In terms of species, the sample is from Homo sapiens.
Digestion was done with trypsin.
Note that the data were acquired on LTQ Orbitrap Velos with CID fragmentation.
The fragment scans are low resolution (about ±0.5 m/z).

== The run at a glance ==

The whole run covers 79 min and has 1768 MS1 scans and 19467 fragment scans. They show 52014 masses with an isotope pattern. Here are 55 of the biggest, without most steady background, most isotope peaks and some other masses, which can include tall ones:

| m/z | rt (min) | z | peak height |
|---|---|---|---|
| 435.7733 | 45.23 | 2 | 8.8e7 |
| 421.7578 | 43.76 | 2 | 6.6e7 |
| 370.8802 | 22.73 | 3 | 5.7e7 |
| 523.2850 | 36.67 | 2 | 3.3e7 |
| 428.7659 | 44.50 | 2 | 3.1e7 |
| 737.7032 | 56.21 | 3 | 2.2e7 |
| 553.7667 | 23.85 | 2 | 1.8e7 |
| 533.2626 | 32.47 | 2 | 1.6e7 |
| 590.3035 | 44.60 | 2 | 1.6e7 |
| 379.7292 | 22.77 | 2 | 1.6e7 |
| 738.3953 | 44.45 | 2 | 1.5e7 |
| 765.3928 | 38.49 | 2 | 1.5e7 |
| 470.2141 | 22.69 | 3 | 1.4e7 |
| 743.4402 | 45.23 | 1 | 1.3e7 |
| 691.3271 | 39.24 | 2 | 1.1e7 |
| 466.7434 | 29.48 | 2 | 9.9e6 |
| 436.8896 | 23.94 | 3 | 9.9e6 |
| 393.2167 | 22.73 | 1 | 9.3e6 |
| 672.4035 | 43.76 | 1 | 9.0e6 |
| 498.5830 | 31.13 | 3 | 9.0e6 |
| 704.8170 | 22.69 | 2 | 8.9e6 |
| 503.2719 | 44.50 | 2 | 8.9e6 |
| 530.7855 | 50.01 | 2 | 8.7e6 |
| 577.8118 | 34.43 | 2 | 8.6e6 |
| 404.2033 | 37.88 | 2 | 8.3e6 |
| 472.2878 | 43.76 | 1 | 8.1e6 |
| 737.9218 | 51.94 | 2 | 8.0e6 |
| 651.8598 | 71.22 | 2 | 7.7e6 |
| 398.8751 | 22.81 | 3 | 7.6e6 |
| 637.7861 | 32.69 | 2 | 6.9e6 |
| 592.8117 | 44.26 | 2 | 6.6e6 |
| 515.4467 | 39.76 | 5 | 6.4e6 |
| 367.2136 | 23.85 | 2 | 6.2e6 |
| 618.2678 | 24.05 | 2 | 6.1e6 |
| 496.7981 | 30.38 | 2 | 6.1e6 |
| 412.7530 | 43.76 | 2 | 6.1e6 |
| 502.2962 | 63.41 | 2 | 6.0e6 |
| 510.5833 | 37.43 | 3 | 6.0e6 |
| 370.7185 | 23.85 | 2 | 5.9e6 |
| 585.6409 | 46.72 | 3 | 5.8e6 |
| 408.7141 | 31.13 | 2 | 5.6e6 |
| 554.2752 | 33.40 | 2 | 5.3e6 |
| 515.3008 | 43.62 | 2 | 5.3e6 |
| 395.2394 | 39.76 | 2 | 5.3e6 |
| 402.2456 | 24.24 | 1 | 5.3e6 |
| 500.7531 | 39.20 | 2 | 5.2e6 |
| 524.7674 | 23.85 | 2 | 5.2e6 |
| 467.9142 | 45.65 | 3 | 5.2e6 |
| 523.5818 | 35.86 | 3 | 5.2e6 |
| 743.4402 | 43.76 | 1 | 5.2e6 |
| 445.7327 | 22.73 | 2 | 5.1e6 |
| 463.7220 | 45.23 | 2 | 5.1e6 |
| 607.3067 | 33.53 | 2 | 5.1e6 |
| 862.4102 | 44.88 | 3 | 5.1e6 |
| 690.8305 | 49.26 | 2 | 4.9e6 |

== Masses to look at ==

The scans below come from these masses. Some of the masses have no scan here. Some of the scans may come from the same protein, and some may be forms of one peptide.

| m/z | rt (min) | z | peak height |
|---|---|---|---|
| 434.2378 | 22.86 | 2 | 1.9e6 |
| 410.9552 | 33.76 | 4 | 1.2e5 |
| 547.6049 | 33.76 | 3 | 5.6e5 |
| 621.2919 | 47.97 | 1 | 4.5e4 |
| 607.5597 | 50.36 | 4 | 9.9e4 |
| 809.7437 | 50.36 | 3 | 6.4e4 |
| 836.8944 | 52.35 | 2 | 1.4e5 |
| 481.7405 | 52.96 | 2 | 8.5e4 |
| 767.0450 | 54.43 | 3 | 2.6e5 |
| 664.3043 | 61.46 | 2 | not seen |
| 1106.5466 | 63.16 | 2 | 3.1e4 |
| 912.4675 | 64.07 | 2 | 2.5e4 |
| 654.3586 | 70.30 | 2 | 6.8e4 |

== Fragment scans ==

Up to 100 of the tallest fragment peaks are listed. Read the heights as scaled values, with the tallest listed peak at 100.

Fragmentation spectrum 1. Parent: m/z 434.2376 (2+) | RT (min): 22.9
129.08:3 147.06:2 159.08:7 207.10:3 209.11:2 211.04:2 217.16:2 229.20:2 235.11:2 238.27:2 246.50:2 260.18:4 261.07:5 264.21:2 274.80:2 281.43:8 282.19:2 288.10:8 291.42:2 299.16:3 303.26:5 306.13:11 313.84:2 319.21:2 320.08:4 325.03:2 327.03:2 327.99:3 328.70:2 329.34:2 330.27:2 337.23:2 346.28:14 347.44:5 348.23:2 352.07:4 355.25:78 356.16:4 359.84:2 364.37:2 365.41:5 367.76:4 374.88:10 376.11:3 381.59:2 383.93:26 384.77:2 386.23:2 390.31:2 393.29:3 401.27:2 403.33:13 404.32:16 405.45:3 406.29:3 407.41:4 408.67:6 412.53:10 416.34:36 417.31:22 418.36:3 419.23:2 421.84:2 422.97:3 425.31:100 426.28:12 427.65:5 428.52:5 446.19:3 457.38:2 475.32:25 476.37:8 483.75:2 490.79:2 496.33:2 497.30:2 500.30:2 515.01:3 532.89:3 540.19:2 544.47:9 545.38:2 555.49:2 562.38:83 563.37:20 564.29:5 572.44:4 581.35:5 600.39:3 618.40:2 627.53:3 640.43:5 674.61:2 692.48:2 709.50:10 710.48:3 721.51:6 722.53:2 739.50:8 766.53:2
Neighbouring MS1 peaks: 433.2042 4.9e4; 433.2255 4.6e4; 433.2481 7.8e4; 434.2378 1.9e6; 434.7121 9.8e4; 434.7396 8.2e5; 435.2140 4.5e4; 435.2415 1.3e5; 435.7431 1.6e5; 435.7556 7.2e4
Fragment ions: 147.06 -> y1; 303.26 -> y2; 404.32 -> y3; 475.32 -> y4; 562.38 -> y5; 709.50 -> y6; 355.25 -> y6++; 766.53 -> y7; 383.93 -> y7++; 159.08 -> b2; 306.13 -> b3; 393.29 -> b4; 346.28 -> y6-H2O++; 374.88 -> y7-H2O++; 288.10 -> b3-H2O; 425.31 -> parent-H2O++; 405.45 -> y3 13C; 476.37 -> y4 13C; 563.37 -> y5 13C; 710.48 -> y6 13C
ID: TGFSATRK - 0.99

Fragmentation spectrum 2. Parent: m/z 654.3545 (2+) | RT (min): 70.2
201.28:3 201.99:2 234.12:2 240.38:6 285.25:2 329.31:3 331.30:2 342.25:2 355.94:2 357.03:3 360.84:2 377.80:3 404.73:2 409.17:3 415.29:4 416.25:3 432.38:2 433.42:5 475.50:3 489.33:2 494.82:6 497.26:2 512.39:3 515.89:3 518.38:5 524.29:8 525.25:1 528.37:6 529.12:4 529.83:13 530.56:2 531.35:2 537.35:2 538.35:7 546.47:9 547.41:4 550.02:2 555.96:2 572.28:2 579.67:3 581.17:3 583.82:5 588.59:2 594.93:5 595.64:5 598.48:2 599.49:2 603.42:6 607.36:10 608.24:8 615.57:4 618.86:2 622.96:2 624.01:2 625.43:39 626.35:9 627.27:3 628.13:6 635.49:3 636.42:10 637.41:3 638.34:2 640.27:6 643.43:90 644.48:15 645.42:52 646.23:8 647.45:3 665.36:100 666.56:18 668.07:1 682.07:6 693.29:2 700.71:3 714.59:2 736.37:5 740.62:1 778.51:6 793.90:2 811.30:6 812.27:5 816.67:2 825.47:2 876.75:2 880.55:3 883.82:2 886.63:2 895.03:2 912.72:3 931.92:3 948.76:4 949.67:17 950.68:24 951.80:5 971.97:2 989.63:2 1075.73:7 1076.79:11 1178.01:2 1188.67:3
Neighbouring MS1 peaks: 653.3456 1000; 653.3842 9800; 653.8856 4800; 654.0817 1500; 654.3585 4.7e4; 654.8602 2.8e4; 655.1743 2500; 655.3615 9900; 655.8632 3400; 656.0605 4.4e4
Fragment ions: 497.26 -> y4; 665.36 -> y6; 778.51 -> y7; 415.29 -> b4; 643.43 -> b6; 1188.67 -> b11; 512.39 -> b5-H2O; 625.43 -> b6-H2O; 645.42 -> parent-H2O++; 626.35 -> b6-H2O 13C; 644.48 -> b6 13C; 666.56 -> y6 13C
ID: LTSLDIPATYLT - 0.99

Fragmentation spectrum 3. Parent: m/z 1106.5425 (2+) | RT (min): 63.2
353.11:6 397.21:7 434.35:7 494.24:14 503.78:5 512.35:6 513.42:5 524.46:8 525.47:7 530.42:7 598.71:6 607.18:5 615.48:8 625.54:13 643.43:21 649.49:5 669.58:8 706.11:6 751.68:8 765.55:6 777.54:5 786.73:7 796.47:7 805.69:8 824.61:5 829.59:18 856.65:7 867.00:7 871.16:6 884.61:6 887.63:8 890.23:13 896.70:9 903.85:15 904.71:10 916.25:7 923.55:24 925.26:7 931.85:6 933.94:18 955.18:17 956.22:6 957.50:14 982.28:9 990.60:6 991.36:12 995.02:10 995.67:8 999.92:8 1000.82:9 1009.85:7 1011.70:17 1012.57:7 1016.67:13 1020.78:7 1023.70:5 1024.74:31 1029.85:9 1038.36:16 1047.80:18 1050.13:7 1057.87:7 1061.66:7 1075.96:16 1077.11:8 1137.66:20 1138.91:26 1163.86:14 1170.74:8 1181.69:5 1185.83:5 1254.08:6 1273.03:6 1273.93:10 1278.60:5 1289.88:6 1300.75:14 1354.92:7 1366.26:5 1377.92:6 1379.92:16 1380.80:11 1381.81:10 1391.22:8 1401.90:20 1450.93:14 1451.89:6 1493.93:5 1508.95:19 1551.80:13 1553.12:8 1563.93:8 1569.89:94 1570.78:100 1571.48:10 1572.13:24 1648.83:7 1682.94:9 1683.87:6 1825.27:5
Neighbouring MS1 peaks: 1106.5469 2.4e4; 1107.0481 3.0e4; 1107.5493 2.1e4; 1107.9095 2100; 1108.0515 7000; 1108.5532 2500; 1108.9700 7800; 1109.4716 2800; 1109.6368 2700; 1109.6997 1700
Against scan 2, this peptide measures about 904.38 Da heavier. Recurring here: scan 2's b6. Moved by the same mass: scan 2's y4 to 1401.90 (y13 here), y6 to 1569.89 (y15 here), y7 to 1682.94 (y16 here).
Fragment ions: 751.68 -> y7; 923.55 -> y9; 1024.74 -> y10; 1137.66 -> y11; 1300.75 -> y12; 1401.90 -> y13; 1569.89 -> y15; 1682.94 -> y16; 1050.13 -> y20++; 530.42 -> b5; 643.43 -> b6; 1289.88 -> b12; 1011.70 -> b19++; 1551.80 -> y15-H2O; 512.35 -> b5-H2O; 625.54 -> b6-H2O; 1170.74 -> b11-H2O; 615.48 -> a6; 884.61 -> a9; 1570.78 -> y15 13C; 1683.87 -> y16 13C
ID: LTSLDIPATYLTGDKTDSEAT - 0.99

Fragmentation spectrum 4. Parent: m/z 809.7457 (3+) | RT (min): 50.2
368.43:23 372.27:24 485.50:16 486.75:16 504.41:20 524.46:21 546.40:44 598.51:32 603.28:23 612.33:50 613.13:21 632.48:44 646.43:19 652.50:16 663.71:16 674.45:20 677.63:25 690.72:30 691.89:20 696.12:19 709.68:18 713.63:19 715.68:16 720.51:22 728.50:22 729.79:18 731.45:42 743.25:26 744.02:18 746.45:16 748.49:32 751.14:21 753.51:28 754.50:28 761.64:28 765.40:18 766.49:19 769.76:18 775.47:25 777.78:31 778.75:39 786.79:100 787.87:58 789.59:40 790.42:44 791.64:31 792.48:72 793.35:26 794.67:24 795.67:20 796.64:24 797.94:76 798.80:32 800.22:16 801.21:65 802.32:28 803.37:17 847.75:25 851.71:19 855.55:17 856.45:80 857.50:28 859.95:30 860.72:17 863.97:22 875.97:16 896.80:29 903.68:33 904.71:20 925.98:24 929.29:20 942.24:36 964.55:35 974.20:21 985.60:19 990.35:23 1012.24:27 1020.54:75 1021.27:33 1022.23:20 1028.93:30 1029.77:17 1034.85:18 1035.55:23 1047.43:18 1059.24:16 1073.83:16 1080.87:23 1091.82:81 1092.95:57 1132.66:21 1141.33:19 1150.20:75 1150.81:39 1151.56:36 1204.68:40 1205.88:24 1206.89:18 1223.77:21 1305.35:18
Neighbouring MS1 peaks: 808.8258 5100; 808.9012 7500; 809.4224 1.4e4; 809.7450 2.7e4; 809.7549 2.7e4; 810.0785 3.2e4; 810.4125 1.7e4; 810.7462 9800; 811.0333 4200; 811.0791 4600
Fragment ions: 504.41 -> y4; 632.48 -> y5; 731.45 -> y6; 903.68 -> y8; 1091.82 -> y10; 1204.68 -> y11; 652.50 -> y12++; 786.79 -> y15++; 859.95 -> y16++; 1028.93 -> y19++; 1150.20 -> y21++; 372.27 -> b3; 546.40 -> b5; 856.45 -> b7; 1223.77 -> b11; 612.33 -> b11++; 603.28 -> y11++ or b11-H2O++; 1141.33 -> b21++ or y21-H2O++; 857.50 -> b7 13C; 904.71 -> y8 13C; 1092.95 -> y10 13C; 1205.88 -> y11 13C
ID: KNESSYFPGNVLTSTAVKDQNK - 0.90

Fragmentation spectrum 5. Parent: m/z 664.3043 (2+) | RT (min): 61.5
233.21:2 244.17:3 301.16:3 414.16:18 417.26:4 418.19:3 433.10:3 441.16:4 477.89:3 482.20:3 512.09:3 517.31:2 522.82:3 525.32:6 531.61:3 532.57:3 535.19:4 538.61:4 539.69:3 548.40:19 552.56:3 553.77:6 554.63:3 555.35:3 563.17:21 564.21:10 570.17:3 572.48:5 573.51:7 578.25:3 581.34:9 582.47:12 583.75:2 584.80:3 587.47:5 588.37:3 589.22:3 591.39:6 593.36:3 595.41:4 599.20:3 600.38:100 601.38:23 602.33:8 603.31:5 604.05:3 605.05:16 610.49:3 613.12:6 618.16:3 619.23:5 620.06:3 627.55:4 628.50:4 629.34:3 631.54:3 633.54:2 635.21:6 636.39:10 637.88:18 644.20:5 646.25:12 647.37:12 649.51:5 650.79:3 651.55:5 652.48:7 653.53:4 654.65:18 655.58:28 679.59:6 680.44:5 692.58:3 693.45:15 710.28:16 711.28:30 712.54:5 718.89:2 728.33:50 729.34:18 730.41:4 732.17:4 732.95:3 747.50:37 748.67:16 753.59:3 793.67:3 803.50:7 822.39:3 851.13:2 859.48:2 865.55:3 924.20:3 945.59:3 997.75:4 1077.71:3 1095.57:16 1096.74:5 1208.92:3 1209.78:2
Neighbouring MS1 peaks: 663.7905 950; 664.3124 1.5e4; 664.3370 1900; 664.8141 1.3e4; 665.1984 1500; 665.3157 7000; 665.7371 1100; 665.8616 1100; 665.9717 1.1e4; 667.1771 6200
Fragment ions: 233.21 -> y2; 600.38 -> y6; 747.50 -> y7; 244.17 -> b2; 581.34 -> b5; 728.33 -> b6; 1095.57 -> b10; 582.47 -> y6-H2O; 563.17 -> b5-H2O; 710.28 -> b6-H2O; 711.28 -> b6-NH3; 655.58 -> parent-H2O++; 601.38 -> y6 13C; 729.34 -> b6 13C; 748.67 -> y7 13C; 1096.74 -> b10 13C
ID: NESSYFPGNVLT - 0.99

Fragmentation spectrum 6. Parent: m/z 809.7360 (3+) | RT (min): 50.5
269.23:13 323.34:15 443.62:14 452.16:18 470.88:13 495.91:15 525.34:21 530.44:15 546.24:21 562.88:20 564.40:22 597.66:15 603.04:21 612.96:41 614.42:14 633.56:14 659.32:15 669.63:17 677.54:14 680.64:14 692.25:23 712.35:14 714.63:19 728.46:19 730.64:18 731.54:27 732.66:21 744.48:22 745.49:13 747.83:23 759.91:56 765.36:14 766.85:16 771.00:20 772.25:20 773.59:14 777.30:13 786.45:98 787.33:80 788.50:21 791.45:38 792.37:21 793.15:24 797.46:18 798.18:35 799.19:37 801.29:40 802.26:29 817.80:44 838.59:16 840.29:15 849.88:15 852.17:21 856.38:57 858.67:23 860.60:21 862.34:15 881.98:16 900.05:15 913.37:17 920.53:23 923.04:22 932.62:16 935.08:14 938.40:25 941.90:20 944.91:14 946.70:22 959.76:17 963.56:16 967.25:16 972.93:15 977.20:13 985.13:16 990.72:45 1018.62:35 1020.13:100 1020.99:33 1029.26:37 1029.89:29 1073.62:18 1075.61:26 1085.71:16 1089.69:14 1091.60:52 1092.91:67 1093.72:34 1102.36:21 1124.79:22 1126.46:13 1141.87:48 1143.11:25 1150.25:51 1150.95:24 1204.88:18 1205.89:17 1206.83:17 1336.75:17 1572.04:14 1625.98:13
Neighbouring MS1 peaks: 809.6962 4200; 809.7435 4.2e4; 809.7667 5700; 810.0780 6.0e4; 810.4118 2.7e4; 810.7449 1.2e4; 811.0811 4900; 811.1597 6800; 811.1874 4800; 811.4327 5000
The same precursor as scan 4 and at about the same time. The peaks in common include scan 4's b5, b7, y6, y10, y15++ and y21++.
Fragment ions: 731.54 -> y6; 990.72 -> y9; 495.91 -> y9++; 1091.60 -> y10; 603.04 -> y11++; 1572.04 -> y15; 786.45 -> y15++; 941.90 -> y17++; 985.13 -> y18++; 1092.91 -> y20++; 1150.25 -> y21++; 546.24 -> b5; 856.38 -> b7; 562.88 -> b10++; 1336.75 -> b12; 1625.98 -> b15; 1020.13 -> b19++; 614.42 -> y5-H2O; 1073.62 -> y10-H2O; 692.25 -> b6-NH3
ID: KNESSYFPGNVLTSTAVKDQNK - 0.99

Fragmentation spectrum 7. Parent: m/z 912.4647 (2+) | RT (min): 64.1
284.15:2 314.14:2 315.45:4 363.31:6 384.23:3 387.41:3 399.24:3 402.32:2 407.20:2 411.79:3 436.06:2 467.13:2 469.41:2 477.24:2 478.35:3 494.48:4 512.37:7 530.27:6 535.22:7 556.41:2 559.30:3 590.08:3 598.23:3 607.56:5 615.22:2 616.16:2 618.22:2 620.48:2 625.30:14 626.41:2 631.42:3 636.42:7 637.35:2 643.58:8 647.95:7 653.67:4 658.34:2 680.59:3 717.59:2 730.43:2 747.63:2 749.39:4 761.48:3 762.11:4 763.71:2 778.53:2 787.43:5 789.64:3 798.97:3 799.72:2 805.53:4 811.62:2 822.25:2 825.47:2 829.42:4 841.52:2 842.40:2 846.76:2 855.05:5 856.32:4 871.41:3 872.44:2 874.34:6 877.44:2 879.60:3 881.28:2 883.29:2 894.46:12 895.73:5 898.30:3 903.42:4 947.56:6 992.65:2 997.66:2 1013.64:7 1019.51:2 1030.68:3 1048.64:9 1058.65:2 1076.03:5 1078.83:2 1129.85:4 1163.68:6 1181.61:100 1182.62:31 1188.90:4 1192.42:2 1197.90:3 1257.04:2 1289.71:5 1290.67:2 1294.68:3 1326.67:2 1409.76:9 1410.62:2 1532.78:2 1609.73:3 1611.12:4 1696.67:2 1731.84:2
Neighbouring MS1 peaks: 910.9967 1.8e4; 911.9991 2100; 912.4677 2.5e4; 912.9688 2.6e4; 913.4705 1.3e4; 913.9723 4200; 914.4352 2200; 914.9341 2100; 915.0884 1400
Compared with scan 3, this peptide measures about 388.16 Da lighter. Shared peaks include that scan's b5, b6 and b12. Moved by the same mass: that scan's y7 to 363.31 (y3 here), y9 to 535.22 (y5 here), y10 to 636.42 (y6 here), y11 to 749.39 (y7 here), y13 to 1013.64 (y9 here).
Fragment ions: 363.31 -> y3; 478.35 -> y4; 535.22 -> y5; 636.42 -> y6; 749.39 -> y7; 1013.64 -> y9; 1181.61 -> y11; 1294.68 -> y12; 647.95 -> y12++; 1409.76 -> y13; 762.11 -> y14++; 805.53 -> y15++; 530.27 -> b5; 643.58 -> b6; 1188.90 -> b11; 1289.71 -> b12; 1163.68 -> y11-H2O; 512.37 -> b5-H2O; 625.30 -> b6-H2O; 387.41 -> a4; 894.46 -> y8-H2O or b9-H2O; 626.41 -> b6-H2O 13C; 637.35 -> y6 13C; 1182.62 -> y11 13C; 1290.67 -> b12 13C; 1410.62 -> y13 13C
ID: LTSLDIPATYLTGDKTD - 0.99

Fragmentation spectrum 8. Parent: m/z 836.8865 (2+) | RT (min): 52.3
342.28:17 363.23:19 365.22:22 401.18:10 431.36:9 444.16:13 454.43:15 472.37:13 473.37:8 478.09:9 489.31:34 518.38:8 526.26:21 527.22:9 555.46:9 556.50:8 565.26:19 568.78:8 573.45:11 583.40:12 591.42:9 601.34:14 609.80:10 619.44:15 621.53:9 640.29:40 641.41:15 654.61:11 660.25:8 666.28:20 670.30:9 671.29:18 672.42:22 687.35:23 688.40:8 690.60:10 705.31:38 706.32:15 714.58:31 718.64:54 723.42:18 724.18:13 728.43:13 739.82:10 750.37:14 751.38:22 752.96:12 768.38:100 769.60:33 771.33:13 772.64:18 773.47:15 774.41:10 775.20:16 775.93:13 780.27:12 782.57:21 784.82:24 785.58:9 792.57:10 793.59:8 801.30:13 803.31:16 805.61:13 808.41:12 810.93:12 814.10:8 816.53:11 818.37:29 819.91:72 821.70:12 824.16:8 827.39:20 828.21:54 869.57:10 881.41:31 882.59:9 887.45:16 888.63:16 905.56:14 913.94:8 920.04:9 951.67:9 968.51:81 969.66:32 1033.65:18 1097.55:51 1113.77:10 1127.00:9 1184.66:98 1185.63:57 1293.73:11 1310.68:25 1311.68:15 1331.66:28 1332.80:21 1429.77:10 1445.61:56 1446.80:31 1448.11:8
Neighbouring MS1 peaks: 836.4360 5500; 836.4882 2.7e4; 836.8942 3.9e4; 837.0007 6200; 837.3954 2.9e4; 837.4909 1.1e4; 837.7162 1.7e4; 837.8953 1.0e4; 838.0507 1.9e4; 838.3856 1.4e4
Fragment ions: 363.23 -> y3; 526.26 -> y4; 640.29 -> y5; 768.38 -> y6; 881.41 -> y7; 968.51 -> y8; 1097.55 -> y9; 1184.66 -> y10; 1331.66 -> y11; 1445.61 -> y12; 723.42 -> y12++; 342.28 -> b3; 489.31 -> b4; 705.31 -> b6; 905.56 -> b8; 1033.65 -> b9; 1310.68 -> b11; 750.37 -> y6-H2O; 751.38 -> y6-NH3; 687.35 -> b6-H2O; 887.45 -> b8-H2O; 828.21 -> parent-H2O++; 527.22 -> y4 13C; 641.41 -> y5 13C; 706.32 -> b6 13C; 882.59 -> y7 13C; 969.66 -> y8 13C; 1185.63 -> y10 13C; 1311.68 -> b11 13C; 1332.80 -> y11 13C; 1446.80 -> y12 13C
ID: NINFSESIQNYTDK - 0.99

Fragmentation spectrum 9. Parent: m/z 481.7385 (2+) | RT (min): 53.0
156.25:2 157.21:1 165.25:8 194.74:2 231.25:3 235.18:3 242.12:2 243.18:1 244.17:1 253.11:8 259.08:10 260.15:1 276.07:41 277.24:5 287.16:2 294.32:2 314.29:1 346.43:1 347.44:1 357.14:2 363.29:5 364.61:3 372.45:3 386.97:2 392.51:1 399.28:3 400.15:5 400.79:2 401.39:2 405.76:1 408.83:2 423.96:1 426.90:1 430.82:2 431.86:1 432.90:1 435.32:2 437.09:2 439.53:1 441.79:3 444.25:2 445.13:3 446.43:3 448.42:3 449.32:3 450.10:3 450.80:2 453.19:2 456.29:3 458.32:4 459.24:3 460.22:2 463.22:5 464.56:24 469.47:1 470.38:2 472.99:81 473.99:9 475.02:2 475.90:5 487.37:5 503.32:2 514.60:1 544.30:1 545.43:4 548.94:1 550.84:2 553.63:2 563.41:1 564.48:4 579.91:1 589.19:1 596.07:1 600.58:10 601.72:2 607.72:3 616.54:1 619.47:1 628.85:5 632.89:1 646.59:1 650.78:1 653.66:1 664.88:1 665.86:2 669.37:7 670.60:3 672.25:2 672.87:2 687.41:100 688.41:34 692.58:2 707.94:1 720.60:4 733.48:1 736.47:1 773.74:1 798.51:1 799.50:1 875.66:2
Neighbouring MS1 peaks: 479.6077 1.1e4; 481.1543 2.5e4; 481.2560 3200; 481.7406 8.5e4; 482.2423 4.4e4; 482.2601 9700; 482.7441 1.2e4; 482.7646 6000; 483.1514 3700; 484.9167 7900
Fragment ions: 253.11 -> y2; 400.15 -> y3; 487.37 -> y4; 600.58 -> y5; 687.41 -> y6; 276.07 -> b2; 363.29 -> b3; 669.37 -> y6-H2O; 259.08 -> b2-NH3; 458.32 -> b4-H2O; 545.43 -> b5-H2O; 472.99 -> parent-H2O++; 601.72 -> y5 13C; 688.41 -> y6 13C
ID: FQSLSFPH - 0.99

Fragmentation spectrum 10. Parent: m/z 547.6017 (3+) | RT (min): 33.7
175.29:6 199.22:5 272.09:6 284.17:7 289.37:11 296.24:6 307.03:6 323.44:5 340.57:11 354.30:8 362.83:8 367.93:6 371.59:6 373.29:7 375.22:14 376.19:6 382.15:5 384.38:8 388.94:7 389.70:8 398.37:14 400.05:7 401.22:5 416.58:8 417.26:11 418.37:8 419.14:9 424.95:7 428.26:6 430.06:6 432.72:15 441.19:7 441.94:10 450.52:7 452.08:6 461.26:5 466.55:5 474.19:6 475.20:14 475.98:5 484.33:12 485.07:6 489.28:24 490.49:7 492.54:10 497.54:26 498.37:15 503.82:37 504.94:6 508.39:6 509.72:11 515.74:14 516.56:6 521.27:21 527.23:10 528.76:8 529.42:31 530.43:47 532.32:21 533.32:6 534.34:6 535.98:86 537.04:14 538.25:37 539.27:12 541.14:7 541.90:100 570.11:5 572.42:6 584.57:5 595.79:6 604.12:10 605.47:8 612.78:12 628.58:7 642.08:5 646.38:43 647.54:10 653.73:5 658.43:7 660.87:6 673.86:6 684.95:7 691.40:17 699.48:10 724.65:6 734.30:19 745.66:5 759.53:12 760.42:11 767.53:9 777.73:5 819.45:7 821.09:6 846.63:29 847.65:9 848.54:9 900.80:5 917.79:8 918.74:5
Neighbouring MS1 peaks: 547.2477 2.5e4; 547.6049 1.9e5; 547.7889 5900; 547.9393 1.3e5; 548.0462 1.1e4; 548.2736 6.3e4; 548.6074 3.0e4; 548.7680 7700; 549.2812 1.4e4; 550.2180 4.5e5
Fragment ions: 175.29 -> y1; 417.26 -> y3; 532.32 -> y4; 646.38 -> y5; 759.53 -> y6; 846.63 -> y7; 699.48 -> y12++; 398.37 -> b7++; 441.94 -> b8++; 612.78 -> b11++; 734.30 -> b13++; 509.72 -> y9++ or y13+++; 541.90 -> parent-H2O+++; 533.32 -> y4 13C; 647.54 -> y5 13C; 847.65 -> y7 13C
ID: DQNKHTASINDLER - 0.99

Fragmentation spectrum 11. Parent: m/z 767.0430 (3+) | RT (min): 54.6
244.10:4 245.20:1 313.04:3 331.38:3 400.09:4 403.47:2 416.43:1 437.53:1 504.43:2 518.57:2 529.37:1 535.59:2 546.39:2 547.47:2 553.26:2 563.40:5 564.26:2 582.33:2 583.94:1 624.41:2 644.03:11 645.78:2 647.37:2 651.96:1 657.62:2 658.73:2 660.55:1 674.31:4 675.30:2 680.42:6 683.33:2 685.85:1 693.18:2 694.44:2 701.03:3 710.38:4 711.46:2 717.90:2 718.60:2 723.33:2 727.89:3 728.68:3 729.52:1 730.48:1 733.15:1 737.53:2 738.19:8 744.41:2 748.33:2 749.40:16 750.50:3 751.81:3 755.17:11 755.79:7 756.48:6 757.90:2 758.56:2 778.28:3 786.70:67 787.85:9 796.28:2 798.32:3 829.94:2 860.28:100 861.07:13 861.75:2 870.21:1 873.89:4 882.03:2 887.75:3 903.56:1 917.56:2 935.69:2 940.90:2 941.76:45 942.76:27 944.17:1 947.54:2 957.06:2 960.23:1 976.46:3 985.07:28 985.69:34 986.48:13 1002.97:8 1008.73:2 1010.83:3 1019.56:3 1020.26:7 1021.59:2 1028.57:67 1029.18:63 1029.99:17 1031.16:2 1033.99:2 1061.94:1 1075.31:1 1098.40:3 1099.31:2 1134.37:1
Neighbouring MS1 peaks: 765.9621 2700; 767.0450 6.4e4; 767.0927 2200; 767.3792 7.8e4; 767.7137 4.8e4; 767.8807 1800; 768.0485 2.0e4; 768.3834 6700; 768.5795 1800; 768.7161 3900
Relative to scan 6, the neutral mass is about 128.08 Da lighter. Shared peaks include scan 6's y15++, y17++ and y18++. Moved by the same mass, divided by the ion's charge: that scan's y20++ to 1028.57 (y19++ here).
Fragment ions: 546.39 -> y10++; 738.19 -> y14++; 786.70 -> y15++; 860.28 -> y16++; 941.76 -> y17++; 985.07 -> y18++; 1028.57 -> y19++; 749.40 -> b14++; 313.04 -> b3-H2O; 400.09 -> b4-H2O
ID: NESSYFPGNVLTSTAVKDQNK - 0.99

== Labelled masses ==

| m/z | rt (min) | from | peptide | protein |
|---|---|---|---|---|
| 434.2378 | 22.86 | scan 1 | TGFSATRK | BLM |
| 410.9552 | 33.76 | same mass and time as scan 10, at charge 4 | DQNKHTASINDLER | BLM |
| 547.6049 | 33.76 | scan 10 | DQNKHTASINDLER | BLM |
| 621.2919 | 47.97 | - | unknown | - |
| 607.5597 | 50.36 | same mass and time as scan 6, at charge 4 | KNESSYFPGNVLTSTAVKDQNK | BLM |
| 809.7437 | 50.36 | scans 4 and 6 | KNESSYFPGNVLTSTAVKDQNK | BLM |
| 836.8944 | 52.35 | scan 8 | NINFSESIQNYTDK | BLM |
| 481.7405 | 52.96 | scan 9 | FQSLSFPH | BLM |
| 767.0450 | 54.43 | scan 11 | NESSYFPGNVLTSTAVKDQNK | BLM |
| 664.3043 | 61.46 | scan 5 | NESSYFPGNVLT | BLM |
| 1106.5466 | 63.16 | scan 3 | LTSLDIPATYLTGDKTDSEAT | BLM |
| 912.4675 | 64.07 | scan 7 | LTSLDIPATYLTGDKTD | BLM |
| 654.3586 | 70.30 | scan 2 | LTSLDIPATYLT | BLM |

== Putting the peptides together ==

- Scans 1, 2, 3, 4, 5, 6, 7, 8, 9, 10 and 11: 10 peptides of RecQ-like DNA helicase BLM (BLM, P54132). These scans cover residues 477-484, 514-545, 616-629, 644-651 and 727-747 of its 1417 residues.